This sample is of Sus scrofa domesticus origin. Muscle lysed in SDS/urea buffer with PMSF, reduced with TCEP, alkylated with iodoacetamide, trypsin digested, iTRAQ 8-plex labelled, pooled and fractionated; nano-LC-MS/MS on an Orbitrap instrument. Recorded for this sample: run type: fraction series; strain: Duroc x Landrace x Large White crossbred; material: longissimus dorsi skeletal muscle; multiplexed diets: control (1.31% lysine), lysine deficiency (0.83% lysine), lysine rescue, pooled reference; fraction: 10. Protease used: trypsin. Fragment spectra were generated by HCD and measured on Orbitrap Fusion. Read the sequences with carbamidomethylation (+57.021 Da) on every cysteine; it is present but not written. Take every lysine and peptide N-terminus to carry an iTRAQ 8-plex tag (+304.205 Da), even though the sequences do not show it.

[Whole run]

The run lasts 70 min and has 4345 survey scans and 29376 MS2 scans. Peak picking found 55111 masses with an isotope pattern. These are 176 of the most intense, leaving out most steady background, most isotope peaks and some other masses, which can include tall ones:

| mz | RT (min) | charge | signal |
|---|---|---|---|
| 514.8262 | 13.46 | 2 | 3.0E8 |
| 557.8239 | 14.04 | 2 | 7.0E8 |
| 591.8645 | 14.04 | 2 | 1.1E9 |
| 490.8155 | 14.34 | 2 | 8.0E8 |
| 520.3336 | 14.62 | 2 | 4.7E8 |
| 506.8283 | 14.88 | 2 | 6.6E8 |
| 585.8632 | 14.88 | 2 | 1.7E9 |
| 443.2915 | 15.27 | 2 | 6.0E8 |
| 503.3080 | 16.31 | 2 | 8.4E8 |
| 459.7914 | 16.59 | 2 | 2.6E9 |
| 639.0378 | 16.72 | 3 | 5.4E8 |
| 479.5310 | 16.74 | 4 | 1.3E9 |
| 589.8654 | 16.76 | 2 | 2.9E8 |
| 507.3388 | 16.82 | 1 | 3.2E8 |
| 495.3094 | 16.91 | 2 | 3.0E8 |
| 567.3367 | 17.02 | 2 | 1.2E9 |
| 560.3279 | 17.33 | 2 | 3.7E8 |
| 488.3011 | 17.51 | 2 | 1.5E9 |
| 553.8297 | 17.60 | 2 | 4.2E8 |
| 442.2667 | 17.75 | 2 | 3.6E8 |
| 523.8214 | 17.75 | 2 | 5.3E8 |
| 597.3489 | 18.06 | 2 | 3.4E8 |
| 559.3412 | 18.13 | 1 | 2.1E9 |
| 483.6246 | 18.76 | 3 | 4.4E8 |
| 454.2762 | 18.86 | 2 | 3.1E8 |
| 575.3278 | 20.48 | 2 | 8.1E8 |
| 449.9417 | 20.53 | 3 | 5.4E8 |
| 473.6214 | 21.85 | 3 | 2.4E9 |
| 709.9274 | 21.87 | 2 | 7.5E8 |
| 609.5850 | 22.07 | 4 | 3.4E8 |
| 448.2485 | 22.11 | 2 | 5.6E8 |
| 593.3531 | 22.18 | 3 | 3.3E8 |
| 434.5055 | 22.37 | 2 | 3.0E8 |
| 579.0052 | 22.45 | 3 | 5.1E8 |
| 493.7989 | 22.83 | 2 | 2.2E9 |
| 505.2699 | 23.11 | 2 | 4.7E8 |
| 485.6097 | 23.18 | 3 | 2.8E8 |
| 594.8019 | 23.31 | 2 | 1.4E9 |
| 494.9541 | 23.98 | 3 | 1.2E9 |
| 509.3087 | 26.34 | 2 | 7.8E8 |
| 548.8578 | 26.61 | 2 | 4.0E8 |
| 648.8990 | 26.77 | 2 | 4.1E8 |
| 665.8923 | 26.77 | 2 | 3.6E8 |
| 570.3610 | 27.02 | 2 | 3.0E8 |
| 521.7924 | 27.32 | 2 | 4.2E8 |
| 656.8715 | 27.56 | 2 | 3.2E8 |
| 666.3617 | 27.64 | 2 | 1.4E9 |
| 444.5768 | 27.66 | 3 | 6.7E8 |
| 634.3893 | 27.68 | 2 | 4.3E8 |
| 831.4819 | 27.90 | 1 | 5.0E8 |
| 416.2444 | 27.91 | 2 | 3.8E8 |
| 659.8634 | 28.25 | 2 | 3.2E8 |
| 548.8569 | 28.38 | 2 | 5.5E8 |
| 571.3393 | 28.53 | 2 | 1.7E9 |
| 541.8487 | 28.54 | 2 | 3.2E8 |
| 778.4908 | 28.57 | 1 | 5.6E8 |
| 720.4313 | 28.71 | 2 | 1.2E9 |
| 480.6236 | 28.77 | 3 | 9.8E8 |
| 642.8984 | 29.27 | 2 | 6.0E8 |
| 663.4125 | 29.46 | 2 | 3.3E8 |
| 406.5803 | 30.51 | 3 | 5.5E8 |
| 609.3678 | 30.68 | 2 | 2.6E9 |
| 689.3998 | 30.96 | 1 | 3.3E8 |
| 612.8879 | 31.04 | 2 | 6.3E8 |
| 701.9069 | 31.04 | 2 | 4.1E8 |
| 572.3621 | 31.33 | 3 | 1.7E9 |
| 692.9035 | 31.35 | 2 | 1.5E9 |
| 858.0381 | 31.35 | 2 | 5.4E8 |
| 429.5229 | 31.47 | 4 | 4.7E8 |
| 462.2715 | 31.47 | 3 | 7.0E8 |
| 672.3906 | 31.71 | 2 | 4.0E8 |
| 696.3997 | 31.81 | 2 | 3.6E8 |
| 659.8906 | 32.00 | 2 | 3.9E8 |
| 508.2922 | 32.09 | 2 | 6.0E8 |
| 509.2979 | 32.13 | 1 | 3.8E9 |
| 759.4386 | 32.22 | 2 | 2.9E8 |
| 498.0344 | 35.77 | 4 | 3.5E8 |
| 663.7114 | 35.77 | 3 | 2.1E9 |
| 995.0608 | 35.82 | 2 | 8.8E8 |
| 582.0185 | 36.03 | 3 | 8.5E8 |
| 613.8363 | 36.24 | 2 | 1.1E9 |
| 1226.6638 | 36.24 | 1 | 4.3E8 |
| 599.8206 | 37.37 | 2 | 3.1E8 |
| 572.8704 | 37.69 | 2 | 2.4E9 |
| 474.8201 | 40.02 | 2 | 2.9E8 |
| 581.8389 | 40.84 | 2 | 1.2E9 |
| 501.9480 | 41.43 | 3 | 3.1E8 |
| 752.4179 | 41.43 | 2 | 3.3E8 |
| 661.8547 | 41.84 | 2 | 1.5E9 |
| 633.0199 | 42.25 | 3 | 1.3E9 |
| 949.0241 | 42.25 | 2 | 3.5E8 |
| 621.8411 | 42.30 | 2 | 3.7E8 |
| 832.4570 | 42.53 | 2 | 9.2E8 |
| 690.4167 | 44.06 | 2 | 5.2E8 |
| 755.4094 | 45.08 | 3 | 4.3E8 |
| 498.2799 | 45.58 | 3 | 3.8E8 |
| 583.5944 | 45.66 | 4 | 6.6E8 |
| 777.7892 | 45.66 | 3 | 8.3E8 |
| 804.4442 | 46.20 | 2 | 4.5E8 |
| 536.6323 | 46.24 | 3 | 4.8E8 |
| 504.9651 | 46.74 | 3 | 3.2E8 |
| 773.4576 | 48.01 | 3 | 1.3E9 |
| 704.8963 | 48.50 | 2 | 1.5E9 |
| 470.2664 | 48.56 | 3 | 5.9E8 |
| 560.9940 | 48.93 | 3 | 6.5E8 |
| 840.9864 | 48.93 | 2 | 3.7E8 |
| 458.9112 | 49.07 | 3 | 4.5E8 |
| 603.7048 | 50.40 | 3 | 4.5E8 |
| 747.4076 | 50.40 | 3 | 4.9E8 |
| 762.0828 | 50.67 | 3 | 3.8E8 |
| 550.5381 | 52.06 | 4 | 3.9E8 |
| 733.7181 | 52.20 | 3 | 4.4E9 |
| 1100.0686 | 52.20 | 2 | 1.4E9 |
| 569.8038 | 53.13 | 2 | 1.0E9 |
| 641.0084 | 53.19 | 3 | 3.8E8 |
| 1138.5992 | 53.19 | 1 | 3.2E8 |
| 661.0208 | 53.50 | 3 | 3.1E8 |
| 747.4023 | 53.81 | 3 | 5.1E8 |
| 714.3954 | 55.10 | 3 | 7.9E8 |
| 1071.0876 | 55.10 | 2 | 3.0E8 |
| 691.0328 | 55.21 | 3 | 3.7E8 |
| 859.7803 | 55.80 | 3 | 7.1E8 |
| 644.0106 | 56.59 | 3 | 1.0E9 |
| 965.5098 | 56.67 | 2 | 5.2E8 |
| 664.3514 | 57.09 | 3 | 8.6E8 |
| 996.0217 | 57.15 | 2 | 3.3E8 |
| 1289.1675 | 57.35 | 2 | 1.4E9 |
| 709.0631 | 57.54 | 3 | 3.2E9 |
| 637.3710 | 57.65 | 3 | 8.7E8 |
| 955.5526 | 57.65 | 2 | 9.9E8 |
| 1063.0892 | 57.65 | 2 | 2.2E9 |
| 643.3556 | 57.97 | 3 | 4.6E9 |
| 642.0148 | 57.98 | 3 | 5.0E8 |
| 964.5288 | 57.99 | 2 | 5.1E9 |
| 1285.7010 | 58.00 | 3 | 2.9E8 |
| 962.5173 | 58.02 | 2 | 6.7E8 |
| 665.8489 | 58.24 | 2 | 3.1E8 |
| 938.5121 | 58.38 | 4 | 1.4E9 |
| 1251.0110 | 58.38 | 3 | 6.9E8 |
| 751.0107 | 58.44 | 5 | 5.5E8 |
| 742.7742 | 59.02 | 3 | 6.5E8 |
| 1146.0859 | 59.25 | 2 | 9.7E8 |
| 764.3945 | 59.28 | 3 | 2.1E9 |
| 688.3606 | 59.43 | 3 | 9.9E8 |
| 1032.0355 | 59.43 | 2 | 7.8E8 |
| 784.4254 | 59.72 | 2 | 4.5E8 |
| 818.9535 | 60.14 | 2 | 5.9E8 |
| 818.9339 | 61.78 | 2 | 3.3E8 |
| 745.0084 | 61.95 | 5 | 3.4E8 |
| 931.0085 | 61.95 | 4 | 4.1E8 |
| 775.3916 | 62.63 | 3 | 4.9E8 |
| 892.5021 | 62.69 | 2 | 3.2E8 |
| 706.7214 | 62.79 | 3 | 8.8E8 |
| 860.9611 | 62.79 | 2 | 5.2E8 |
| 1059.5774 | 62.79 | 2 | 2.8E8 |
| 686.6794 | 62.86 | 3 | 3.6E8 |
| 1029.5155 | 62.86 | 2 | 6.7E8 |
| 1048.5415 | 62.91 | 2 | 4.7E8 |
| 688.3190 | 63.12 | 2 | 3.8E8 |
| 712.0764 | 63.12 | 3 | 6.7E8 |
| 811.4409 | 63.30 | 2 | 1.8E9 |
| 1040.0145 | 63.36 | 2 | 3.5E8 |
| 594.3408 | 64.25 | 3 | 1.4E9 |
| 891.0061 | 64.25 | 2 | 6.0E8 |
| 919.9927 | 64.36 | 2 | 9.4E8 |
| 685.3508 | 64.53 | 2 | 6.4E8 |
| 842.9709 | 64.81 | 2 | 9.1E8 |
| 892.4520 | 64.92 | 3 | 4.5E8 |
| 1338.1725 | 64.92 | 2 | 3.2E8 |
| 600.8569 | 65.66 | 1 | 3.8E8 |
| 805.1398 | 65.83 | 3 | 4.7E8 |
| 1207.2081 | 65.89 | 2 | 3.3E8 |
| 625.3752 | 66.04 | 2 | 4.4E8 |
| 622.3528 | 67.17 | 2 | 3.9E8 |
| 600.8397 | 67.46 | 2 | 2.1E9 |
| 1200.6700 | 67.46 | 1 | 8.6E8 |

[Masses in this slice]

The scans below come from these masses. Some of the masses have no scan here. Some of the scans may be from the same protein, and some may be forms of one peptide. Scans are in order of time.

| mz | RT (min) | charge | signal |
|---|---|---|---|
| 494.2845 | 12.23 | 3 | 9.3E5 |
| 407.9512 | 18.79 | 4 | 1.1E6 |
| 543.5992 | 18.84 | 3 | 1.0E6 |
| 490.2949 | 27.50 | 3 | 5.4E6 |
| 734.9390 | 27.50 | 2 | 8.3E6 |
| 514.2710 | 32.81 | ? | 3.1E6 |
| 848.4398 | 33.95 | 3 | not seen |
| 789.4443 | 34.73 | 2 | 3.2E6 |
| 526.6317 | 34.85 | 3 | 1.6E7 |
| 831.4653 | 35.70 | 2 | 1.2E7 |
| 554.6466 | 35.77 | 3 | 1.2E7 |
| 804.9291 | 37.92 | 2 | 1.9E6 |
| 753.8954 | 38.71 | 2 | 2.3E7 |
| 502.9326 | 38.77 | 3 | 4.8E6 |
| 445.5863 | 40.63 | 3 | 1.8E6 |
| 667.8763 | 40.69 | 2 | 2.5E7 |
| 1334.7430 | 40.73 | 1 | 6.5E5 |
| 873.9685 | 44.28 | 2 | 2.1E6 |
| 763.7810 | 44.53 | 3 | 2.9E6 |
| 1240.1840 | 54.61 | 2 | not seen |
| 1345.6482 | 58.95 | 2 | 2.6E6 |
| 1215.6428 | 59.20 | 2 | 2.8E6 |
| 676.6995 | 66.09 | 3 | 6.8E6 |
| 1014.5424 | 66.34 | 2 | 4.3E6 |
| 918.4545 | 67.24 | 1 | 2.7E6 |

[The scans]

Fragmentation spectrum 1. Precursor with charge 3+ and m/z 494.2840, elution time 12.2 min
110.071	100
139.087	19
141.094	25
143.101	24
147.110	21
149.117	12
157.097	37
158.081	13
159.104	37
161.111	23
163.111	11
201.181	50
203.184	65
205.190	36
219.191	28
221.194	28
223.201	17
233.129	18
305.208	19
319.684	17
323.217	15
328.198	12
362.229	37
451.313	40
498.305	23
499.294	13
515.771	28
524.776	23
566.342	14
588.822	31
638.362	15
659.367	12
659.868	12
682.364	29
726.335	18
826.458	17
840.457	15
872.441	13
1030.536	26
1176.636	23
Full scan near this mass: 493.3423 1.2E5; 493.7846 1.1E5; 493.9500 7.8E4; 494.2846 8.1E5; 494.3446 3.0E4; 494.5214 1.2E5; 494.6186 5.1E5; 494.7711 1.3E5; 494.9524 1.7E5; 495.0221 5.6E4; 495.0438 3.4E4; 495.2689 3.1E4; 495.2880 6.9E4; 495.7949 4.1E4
Peak labels:
* 110.071 = immonium H
* 319.684 = b3-NH3 2+
* 328.198 = b3 2+
* 362.229 = b1
* 451.313 = y1
* 499.294 = b2
* 515.771 = b6 2+
* 566.342 = y2
* 638.362 = b3-NH3
* 826.458 = y4
* 1030.536 = b6
Proposed sequence: GHRPYDK (99%)

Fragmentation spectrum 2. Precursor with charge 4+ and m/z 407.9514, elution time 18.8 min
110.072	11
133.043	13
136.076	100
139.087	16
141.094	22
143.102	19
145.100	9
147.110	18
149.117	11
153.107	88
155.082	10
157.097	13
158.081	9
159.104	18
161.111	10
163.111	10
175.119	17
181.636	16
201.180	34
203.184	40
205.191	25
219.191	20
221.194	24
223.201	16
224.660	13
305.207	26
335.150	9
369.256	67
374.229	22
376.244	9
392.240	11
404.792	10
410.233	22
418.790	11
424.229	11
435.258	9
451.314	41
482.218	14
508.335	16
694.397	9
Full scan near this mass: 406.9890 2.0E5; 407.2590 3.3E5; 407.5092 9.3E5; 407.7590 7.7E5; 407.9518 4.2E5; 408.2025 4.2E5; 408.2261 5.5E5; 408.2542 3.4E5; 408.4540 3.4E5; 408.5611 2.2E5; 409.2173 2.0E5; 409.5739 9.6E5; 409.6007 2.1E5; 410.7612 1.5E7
Peak labels:
* 110.072 = immonium H
* 133.043 = immonium C(cam)
* 136.076 = immonium Y
* 175.119 = y1
* 335.150 = y2
* 424.229 = b4 2+
* 482.218 = y3
Proposed sequence: QREEHYFCR (98%)

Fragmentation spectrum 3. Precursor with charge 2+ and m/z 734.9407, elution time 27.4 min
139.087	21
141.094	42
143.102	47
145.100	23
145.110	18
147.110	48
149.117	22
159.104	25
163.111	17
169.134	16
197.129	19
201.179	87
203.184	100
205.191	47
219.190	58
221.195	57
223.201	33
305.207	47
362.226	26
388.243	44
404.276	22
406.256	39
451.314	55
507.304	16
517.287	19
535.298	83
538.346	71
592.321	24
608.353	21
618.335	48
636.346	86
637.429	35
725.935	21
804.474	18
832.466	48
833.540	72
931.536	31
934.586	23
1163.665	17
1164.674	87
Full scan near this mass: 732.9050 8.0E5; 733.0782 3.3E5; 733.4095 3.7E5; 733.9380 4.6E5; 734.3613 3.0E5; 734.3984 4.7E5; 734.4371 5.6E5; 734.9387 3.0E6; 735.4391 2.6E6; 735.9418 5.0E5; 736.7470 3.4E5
Peak labels:
* 169.134 = int PV-CO
* 197.129 = int PV
* 406.256 = b1
* 451.314 = y1
* 507.304 = a2
* 517.287 = b2-H2O
* 535.298 = b2
* 538.346 = y2
* 608.353 = a3
* 618.335 = b3-H2O
* 636.346 = b3
* 725.935 = precursor-H2O 2+
* 804.474 = a5
* 832.466 = b5
* 833.540 = y5
* 931.536 = b6
* 934.586 = y6
Proposed sequence: TETPVVSK (99%)

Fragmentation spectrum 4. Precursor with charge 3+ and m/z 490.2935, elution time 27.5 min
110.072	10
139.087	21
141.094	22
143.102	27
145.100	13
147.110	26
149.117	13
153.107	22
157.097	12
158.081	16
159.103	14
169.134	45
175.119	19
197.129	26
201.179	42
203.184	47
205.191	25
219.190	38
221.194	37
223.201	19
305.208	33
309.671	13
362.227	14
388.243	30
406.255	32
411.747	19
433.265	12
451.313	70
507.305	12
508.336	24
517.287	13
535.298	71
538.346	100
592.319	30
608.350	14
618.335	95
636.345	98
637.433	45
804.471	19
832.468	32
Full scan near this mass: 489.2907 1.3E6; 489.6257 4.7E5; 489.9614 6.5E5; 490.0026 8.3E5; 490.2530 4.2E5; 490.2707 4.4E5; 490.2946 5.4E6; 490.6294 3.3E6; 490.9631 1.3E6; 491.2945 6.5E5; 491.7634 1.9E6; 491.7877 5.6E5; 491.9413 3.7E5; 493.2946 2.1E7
The same neutral mass as scan 3, at another charge and at about the same time. The peaks in common include that scan's b1, b2, b3, b5, y1 and y2.
Peak labels:
* 169.134 = int PV-CO
* 197.129 = int PV
* 305.208 = tag ion
* 406.255 = b1
* 451.313 = y1
* 507.305 = a2
* 517.287 = b2-H2O
* 535.298 = b2
* 538.346 = y2
* 608.350 = a3
* 618.335 = b3-H2O
* 636.345 = b3
* 804.471 = a5
* 832.468 = b5
Proposed sequence: TETPVVSK (99%)

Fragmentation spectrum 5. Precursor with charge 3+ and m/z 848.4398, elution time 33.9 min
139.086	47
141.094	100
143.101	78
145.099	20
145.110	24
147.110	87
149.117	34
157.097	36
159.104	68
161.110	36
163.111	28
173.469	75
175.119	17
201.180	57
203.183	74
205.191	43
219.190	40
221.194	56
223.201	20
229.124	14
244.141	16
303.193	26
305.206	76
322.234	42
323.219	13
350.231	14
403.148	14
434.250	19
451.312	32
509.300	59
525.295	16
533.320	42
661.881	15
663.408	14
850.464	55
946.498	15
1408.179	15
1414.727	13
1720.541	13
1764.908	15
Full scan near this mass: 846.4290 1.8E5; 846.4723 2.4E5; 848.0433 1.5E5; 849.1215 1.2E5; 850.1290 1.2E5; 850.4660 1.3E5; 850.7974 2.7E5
Peak labels: no assignments
Proposed sequence: unassigned

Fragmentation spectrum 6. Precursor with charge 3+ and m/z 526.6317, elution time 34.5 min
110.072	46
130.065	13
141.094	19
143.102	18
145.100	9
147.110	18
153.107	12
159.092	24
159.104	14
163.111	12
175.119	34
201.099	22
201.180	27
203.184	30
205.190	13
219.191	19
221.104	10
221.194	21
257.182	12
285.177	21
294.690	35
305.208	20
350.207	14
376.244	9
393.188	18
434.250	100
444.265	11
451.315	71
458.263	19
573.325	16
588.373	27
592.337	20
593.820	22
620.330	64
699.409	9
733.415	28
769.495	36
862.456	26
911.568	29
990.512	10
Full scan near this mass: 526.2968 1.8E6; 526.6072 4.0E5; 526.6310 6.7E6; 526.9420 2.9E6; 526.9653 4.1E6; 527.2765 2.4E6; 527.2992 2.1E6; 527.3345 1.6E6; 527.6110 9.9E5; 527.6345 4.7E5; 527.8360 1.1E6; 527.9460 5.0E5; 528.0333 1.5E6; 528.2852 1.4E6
Peak labels:
* 110.072 = immonium H
* 159.092 = immonium W
* 294.690 = y2 2+
* 305.208 = tag ion
* 350.207 = y3-NH3 2+
* 434.250 = b1
* 451.315 = y1
* 588.373 = y2
* 592.337 = a2
* 620.330 = b2
* 699.409 = y3-NH3
* 733.415 = b3
* 862.456 = b4
* 990.512 = b5
Proposed sequence: EWLEQHK (99%)

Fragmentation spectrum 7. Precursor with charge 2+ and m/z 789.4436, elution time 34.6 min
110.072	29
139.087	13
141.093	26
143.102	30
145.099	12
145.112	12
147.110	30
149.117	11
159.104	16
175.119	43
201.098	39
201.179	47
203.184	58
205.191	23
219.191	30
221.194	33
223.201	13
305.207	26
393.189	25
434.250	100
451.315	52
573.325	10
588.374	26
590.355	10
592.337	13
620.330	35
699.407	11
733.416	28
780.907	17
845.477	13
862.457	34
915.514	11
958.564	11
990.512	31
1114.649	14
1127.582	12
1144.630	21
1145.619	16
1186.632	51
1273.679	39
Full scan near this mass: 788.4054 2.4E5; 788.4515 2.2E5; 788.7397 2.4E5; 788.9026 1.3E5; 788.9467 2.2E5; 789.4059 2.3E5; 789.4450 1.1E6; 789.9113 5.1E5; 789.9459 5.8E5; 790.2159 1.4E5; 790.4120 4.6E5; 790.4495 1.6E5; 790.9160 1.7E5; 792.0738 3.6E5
Same neutral mass as scan 6, in a different charge state and at about the same time. The peaks in common include that scan's b1, b2, b3, b4, b5, y1 and y2.
Peak labels:
* 110.072 = immonium H
* 434.250 = b1
* 451.315 = y1
* 588.374 = y2
* 592.337 = a2
* 620.330 = b2
* 699.407 = y3-NH3
* 733.416 = b3
* 845.477 = y4
* 862.457 = b4
* 958.564 = y5
* 990.512 = b5
* 1127.582 = b6
* 1144.630 = y6
Proposed sequence: EWLEQHK (99%)

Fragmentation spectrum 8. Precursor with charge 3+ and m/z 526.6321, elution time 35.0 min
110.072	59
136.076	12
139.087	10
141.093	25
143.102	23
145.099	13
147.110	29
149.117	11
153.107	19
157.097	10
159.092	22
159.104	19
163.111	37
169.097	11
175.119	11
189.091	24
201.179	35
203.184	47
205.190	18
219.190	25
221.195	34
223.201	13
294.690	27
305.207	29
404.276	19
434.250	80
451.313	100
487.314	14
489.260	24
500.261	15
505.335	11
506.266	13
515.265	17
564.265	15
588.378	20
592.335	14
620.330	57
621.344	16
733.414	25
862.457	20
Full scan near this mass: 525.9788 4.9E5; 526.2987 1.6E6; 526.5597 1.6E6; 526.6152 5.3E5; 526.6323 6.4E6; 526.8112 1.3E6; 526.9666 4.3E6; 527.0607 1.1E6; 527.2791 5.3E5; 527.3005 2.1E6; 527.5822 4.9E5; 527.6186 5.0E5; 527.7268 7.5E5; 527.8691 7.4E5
The same precursor as scan 6 and at about the same time. Shared peaks include that scan's b1, b2, b3, b4, y1, y2 and y2 2+.
Peak labels:
* 110.072 = immonium H
* 159.092 = immonium W
* 294.690 = y2 2+
* 434.250 = b1
* 451.313 = y1
* 588.378 = y2
* 592.335 = a2
* 620.330 = b2
* 733.414 = b3
* 862.457 = b4
Proposed sequence: EWLEQHK (98%)

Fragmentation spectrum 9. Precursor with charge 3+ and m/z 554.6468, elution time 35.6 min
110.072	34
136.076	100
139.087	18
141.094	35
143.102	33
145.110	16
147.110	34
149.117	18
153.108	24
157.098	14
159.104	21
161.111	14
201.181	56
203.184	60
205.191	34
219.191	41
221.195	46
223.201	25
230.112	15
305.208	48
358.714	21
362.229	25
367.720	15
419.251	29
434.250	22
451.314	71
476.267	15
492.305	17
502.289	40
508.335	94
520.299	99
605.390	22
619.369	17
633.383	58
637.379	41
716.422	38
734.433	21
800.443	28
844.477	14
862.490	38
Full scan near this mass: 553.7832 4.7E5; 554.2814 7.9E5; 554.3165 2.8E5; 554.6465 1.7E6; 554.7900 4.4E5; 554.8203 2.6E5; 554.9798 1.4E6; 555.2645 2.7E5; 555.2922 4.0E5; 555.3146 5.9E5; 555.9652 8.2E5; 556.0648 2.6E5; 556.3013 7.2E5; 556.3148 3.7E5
Peak labels:
* 136.076 = immonium Y
* 230.112 = int TQ
* 305.208 = tag ion
* 362.229 = b1
* 419.251 = b2
* 451.314 = y1
* 492.305 = a3
* 502.289 = b3-H2O
* 508.335 = y2
* 520.299 = b3
* 605.390 = a4
* 619.369 = y3-H2O
* 633.383 = b4
* 637.379 = y3
* 716.422 = b5-H2O
* 734.433 = b5
* 800.443 = y4
* 844.477 = b6-H2O
* 862.490 = b6
Proposed sequence: GGTLTQYEGK (99%)

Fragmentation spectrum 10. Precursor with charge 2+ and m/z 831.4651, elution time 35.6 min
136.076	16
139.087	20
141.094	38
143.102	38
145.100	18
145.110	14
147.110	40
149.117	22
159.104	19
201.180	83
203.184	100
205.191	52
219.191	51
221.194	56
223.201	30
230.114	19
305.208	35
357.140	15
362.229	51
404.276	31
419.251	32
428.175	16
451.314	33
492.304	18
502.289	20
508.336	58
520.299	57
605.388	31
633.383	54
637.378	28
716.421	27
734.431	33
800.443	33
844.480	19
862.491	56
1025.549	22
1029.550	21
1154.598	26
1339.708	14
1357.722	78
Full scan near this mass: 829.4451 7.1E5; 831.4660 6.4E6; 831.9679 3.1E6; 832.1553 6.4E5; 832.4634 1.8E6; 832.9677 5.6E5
Same neutral mass as scan 9, at another charge and at about the same time. Shared peaks include scan 9's b3, b4, b5, b6, y1, y2, y3 and y4.
Peak labels:
* 136.076 = immonium Y
* 230.114 = int TQ
* 362.229 = b1
* 419.251 = b2
* 451.314 = y1
* 492.304 = a3
* 502.289 = b3-H2O
* 508.336 = y2
* 520.299 = b3
* 605.388 = a4
* 633.383 = b4
* 637.378 = y3
* 716.421 = b5-H2O
* 734.431 = b5
* 800.443 = y4
* 844.480 = b6-H2O
* 862.491 = b6
* 1025.549 = b7
* 1029.550 = y6
* 1154.598 = b8
Proposed sequence: GGTLTQYEGK (99%)

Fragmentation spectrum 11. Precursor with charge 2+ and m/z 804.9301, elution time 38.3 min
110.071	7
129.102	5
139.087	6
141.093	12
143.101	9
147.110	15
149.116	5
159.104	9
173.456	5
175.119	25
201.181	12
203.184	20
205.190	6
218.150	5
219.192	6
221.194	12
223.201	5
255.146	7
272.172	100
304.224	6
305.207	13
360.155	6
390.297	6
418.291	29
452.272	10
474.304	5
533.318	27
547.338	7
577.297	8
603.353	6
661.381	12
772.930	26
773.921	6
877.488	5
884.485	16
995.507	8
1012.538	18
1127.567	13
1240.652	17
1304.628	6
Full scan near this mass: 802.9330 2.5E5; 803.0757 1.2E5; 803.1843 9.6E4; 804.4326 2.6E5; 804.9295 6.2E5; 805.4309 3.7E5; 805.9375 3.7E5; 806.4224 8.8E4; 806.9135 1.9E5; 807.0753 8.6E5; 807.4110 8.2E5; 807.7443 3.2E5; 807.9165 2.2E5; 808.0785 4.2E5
Peak labels:
* 175.119 = y1
* 390.297 = a1
* 418.291 = b1
* 474.304 = y4
* 533.318 = b2
* 603.353 = y5
* 661.381 = b3
* 772.930 = precursor-CH4SO 2+
* 884.485 = y8-CH4SO
* 1012.538 = y9-CH4SO
* 1127.567 = y10-CH4SO
Proposed sequence: LDQPM(+15.99)TEIVSR (99%)

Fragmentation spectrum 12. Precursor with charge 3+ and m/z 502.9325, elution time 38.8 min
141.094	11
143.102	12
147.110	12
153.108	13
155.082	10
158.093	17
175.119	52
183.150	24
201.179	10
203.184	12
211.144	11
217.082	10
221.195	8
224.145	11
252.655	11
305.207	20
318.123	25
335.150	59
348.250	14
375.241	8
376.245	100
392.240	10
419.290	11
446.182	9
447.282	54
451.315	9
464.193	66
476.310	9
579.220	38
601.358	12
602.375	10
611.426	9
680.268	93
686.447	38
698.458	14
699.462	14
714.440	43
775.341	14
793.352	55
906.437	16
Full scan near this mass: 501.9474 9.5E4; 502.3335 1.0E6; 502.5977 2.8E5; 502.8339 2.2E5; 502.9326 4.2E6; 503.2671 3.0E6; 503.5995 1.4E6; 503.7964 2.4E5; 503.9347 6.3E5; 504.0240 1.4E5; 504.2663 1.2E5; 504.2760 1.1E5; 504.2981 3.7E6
Peak labels:
* 155.082 = int GP
* 158.093 = y1-NH3
* 175.119 = y1
* 183.150 = int PL-CO
* 211.144 = int PL
* 217.082 = int TD
* 318.123 = y2-NH3
* 335.150 = y2
* 419.290 = a2
* 446.182 = y3-H2O
* 447.282 = b2
* 464.193 = y3
* 476.310 = a3
* 579.220 = y4
* 601.358 = b4
* 680.268 = y5
* 686.447 = a5
* 714.440 = b5
* 775.341 = y6-H2O
* 793.352 = y6
* 906.437 = y7
Proposed sequence: AAGPLLTDECR (99%)

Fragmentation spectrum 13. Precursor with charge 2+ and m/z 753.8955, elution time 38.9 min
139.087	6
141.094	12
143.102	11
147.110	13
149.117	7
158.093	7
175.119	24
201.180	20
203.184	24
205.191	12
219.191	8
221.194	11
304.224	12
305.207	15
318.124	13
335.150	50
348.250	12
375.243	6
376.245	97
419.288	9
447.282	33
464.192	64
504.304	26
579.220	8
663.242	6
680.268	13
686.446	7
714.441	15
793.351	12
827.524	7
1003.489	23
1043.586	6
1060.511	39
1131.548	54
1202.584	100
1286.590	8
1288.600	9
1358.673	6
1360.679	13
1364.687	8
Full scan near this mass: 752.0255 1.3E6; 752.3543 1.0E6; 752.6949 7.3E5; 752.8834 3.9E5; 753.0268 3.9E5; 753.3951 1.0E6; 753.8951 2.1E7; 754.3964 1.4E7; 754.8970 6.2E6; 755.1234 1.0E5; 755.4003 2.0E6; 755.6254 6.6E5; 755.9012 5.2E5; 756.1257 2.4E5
The same neutral mass as scan 12, at another charge and at about the same time. Recurring here: that scan's b5, y1, y2, y3, y4, y5 and y6.
Peak labels:
* 158.093 = y1-NH3
* 175.119 = y1
* 318.124 = y2-NH3
* 335.150 = y2
* 419.288 = a2
* 464.192 = y3
* 504.304 = b3
* 579.220 = y4
* 663.242 = y5-NH3
* 680.268 = y5
* 686.446 = a5
* 714.441 = b5
* 793.351 = y6
* 827.524 = b6
* 1003.489 = y8
* 1060.511 = y9
* 1131.548 = y10
Proposed sequence: AAGPLLTDECR (99%)

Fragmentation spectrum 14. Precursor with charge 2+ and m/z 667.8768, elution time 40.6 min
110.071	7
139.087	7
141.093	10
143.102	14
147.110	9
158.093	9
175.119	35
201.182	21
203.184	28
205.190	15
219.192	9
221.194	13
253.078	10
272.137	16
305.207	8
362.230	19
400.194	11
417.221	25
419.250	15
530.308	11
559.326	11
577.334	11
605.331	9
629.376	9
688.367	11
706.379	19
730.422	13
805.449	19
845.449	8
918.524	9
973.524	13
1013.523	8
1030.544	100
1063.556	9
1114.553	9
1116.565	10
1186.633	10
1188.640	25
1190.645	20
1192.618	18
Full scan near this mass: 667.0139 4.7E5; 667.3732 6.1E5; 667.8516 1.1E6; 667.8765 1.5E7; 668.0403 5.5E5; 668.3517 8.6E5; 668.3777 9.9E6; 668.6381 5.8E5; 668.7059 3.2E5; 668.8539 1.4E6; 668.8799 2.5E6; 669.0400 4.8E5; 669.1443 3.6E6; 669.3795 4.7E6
Peak labels:
* 158.093 = y1-NH3
* 175.119 = y1
* 272.137 = y2-NH3
* 362.230 = b1
* 400.194 = y3-NH3
* 417.221 = y3
* 419.250 = b2
* 530.308 = y4
* 577.334 = a3
* 605.331 = b3
* 629.376 = y5
* 688.367 = b4-H2O
* 706.379 = b4
* 730.422 = y6
* 805.449 = b5
* 918.524 = b6
* 973.524 = y8
Proposed sequence: GGWTVIQNR (99%)

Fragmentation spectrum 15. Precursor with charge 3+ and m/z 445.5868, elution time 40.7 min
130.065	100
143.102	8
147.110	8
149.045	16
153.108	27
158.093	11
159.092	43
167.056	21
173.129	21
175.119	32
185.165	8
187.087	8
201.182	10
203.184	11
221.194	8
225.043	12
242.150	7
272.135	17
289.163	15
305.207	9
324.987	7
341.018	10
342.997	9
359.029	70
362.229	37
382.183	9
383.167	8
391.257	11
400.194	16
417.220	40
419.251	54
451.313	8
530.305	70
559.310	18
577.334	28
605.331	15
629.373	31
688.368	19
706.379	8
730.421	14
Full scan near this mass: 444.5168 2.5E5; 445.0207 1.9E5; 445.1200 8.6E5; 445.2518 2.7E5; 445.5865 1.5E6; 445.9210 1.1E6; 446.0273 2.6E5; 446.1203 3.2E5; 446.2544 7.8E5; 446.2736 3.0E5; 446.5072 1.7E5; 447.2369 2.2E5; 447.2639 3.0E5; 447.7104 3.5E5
Same neutral mass as scan 14, in a different charge state and at about the same time. Shared peaks include scan 14's b2, b3, b4, y1, y3, y4, y5 and y6.
Peak labels:
* 158.093 = y1-NH3
* 159.092 = immonium W
* 175.119 = y1
* 242.150 = int IQ
* 272.135 = y2-NH3
* 289.163 = y2
* 362.229 = b1
* 391.257 = a2
* 400.194 = y3-NH3
* 417.220 = y3
* 419.251 = b2
* 530.305 = y4
* 577.334 = a3
* 605.331 = b3
* 629.373 = y5
* 688.368 = b4-H2O
* 706.379 = b4
* 730.421 = y6
Proposed sequence: GGWTVIQNR (99%)

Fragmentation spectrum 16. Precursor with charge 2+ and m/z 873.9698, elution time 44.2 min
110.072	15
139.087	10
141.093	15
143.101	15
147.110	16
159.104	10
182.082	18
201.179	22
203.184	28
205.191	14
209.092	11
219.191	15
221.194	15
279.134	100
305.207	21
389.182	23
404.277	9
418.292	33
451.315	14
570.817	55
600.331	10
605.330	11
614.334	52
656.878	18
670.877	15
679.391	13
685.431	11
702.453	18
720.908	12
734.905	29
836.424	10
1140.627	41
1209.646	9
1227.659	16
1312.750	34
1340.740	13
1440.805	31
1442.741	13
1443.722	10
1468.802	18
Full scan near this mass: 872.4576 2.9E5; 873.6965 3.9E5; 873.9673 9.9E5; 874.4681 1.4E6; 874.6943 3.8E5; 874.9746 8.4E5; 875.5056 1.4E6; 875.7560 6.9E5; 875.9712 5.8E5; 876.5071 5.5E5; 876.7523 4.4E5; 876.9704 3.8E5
Peak labels:
* 182.082 = y1
* 279.134 = y2
* 389.182 = y3-H2O
* 418.292 = b1
* 570.817 = b7 2+
* 605.330 = b8-H2O 2+
* 614.334 = b8 2+
* 670.877 = b9 2+
* 685.431 = b3-NH3
* 702.453 = b3
* 734.905 = b10 2+
* 1140.627 = b7
* 1209.646 = b8-H2O
* 1227.659 = b8
* 1312.750 = a9
* 1340.740 = b9
* 1440.805 = a10
* 1468.802 = b10
Proposed sequence: IQRPPEDSIQPY (99%)

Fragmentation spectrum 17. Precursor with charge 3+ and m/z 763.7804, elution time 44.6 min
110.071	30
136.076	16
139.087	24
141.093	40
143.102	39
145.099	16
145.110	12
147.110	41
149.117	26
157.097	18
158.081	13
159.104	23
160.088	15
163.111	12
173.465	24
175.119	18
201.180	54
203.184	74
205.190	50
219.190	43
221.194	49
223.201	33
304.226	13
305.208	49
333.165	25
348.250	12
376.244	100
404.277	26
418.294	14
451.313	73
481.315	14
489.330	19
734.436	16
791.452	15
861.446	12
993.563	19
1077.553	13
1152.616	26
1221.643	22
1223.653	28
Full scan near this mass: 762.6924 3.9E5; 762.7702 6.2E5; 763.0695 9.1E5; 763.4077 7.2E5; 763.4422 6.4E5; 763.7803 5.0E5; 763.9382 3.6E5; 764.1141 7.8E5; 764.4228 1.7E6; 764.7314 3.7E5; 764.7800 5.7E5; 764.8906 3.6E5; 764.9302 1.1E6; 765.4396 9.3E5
Peak labels:
* 305.208 = tag ion
* 348.250 = a1
* 376.244 = b1
* 451.313 = y1
* 489.330 = b2
* 734.436 = b5
* 1077.553 = b8
Proposed sequence: ALSSALDDTEVKK (90%)

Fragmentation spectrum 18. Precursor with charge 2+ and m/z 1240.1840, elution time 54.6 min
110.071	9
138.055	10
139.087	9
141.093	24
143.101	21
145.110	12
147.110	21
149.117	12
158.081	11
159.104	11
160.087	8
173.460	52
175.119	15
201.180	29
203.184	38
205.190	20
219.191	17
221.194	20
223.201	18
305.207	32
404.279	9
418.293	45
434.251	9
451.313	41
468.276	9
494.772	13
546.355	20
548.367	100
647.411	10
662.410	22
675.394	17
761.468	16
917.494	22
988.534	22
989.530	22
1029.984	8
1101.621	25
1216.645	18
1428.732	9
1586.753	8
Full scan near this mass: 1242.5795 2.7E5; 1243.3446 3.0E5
Peak labels:
* 418.293 = b1
* 451.313 = y1
* 546.355 = b2
* 548.367 = y2
* 647.411 = a3
* 662.410 = y3
* 675.394 = b3
* 761.468 = y4
* 917.494 = b5
* 988.534 = b6
* 989.530 = b6 13C
* 1101.621 = b7
* 1216.645 = b8
Proposed sequence: LQEQNAIDM(+15.99)EIIVNPK (99%)

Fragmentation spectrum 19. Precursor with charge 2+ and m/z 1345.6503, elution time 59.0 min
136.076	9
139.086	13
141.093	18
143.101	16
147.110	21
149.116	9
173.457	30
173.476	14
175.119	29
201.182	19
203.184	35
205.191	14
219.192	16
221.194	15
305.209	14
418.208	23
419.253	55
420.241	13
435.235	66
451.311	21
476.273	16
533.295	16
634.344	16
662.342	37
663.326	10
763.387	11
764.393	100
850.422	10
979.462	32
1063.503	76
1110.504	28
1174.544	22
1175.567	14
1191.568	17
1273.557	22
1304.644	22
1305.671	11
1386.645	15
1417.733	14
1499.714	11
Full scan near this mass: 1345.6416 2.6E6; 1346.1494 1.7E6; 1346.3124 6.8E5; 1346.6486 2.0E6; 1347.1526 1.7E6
Peak labels:
* 136.076 = immonium Y
* 175.119 = y1
* 418.208 = y3-NH3
* 419.253 = b1
* 435.235 = y3
* 476.273 = b2
* 533.295 = b3
* 634.344 = a4
* 662.342 = b4
* 763.387 = b5
* 764.393 = y6
* 850.422 = b6
* 979.462 = b7
* 1063.503 = y9
* 1110.504 = b8
* 1174.544 = y10-NH3
* 1191.568 = y10
* 1273.557 = b9
* 1304.644 = y11
* 1386.645 = b10
* 1417.733 = y12
* 1499.714 = b11
Proposed sequence: NGGETSEMYLIQPSDSIEPYR (99%)

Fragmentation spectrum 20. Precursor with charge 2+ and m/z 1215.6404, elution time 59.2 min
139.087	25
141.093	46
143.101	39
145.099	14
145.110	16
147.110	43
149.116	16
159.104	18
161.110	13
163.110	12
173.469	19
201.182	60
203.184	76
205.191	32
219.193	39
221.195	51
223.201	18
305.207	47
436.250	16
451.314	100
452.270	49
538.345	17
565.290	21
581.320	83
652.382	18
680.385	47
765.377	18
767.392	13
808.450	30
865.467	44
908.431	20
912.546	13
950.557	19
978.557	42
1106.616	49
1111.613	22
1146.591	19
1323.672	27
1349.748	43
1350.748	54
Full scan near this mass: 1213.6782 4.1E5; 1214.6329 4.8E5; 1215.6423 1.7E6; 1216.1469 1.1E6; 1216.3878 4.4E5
Peak labels:
* 451.314 = y1
* 581.320 = b2
* 680.385 = b3
* 808.450 = b4
* 865.467 = b5
* 950.557 = a6
* 978.557 = b6
* 1106.616 = b7
* 1111.613 = y7
* 1323.672 = y9
Proposed sequence: FEVQGLQPN(+0.98)GEEMTLK as its M+1 isotope (90%)

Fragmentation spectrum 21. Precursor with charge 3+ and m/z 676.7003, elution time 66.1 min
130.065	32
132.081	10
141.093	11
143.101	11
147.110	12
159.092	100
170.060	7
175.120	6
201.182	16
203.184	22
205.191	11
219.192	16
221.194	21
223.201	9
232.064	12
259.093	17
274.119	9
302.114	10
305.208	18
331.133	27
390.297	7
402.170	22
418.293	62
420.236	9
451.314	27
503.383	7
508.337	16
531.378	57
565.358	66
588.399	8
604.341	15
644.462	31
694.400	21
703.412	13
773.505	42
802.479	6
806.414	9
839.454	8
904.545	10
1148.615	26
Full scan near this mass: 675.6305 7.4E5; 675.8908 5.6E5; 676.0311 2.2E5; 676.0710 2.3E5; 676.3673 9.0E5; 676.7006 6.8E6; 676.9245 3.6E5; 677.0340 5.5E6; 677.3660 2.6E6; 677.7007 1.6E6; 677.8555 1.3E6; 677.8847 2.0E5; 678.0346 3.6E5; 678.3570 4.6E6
Peak labels:
* 159.092 = immonium W
* 274.119 = int DW-CO
* 302.114 = int DW
* 390.297 = a1
* 418.293 = b1
* 451.314 = y1
* 503.383 = a2
* 508.337 = y2
* 531.378 = b2
* 565.358 = y3
* 644.462 = b3
* 694.400 = y4
* 773.505 = b4
* 904.545 = b5
* 1148.615 = b7
Proposed sequence: LLIEMEDWEGGK (99%)

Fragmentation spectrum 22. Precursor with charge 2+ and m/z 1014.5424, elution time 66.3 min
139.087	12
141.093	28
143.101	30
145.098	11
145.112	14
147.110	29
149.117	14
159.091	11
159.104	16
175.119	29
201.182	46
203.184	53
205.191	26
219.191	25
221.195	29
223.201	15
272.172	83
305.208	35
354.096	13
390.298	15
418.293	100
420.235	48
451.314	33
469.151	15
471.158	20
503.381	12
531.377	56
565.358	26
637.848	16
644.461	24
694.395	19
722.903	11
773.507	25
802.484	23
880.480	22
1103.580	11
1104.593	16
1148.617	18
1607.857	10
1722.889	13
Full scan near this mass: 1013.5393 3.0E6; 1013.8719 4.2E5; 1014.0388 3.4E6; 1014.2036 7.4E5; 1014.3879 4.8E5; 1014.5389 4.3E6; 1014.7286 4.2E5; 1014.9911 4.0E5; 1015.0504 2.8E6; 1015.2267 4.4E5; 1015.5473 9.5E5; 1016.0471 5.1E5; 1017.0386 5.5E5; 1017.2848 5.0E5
The same neutral mass as scan 21, in a different charge state and at about the same time. Shared peaks include that scan's b1, b2, b3, b4, b7, y1, y3 and y4.
Peak labels:
* 159.091 = immonium W
* 390.298 = a1
* 418.293 = b1
* 451.314 = y1
* 503.381 = a2
* 531.377 = b2
* 565.358 = y3
* 644.461 = b3
* 694.395 = y4
* 773.507 = b4
* 880.480 = y5
* 1148.617 = b7
Proposed sequence: LLIEMEDWEGGK (99%)

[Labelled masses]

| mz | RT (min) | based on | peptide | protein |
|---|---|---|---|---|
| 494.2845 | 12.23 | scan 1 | GHRPYDK | Fibrinogen beta chain (A0A8D0Z5X4) |
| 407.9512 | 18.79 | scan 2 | QREEHYFCR | MACROD1 |
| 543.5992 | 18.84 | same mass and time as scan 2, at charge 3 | QREEHYFCR | MACROD1 |
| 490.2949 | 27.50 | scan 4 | TETPVVSK | VAPB |
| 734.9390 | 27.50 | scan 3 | TETPVVSK | VAPB |
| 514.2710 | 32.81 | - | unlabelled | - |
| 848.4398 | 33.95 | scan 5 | unlabelled | - |
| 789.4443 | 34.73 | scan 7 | EWLEQHK | MACROD1 |
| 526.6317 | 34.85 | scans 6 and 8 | EWLEQHK | MACROD1 |
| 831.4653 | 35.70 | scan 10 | GGTLTQYEGK | UGP2 |
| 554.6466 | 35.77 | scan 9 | GGTLTQYEGK | UGP2 |
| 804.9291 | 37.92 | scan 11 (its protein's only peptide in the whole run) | LDQPM(+15.99)TEIVSR | UBA1 (rests on one peptide) |
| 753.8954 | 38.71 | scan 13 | AAGPLLTDECR | MACROD1 |
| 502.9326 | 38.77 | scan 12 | AAGPLLTDECR | MACROD1 |
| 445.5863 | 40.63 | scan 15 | GGWTVIQNR | Fibrinogen beta chain (A0A8D0Z5X4) |
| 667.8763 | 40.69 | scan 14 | GGWTVIQNR | Fibrinogen beta chain (A0A8D0Z5X4) |
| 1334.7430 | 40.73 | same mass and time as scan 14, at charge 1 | GGWTVIQNR | Fibrinogen beta chain (A0A8D0Z5X4) |
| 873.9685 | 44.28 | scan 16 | IQRPPEDSIQPY | UGP2 |
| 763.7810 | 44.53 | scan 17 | ALSSALDDTEVKK | VAPB |
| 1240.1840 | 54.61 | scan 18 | LQEQNAIDM(+15.99)EIIVNPK | UGP2 |
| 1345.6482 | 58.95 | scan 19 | NGGETSEMYLIQPSDSIEPYR | Fibrinogen beta chain (A0A8D0Z5X4) |
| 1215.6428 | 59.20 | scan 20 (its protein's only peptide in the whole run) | FEVQGLQPN(+0.98)GEEMTLK as its M+1 isotope | UBA1 (rests on one peptide) |
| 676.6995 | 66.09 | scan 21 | LLIEMEDWEGGK | Fibrinogen beta chain (A0A8D0Z5X4) |
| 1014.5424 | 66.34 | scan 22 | LLIEMEDWEGGK | Fibrinogen beta chain (A0A8D0Z5X4) |
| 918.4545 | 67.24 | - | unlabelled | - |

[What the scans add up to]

- Scans 1, 14, 15, 19, 21 and 22: 4 peptides of Fibrinogen beta chain (A0A8D0Z5X4). These scans cover residues 49-55, 251-271, 281-289 and 344-355 of its 534 residues.
- Scans 2, 6, 7, 8, 12 and 13: 3 peptides of Mono-ADP ribosylhydrolase 1 (MACROD1, A0A8D1EX93). These scans cover residues 109-117, 187-197 and 286-292 of its 372 residues.
- Scans 3, 4 and 17: 2 peptides of Vesicle-associated membrane protein-associated protein B (VAPB, A5GFS8). These scans cover residues 148-168 of its 243 residues.
- Scans 9, 10, 16 and 18: 3 peptides of UTP--glucose-1-phosphate uridylyltransferase (UGP2, P79303). These scans cover residues 78-89, 292-301 and 342-357 of its 508 residues.
- Scans 11 and 20: 2 peptides of Ubiquitin-like modifier-activating enzyme 1 (UBA1, A0A0B8RZ10). These scans cover residues 958-973 and 1011-1021 of its 1058 residues.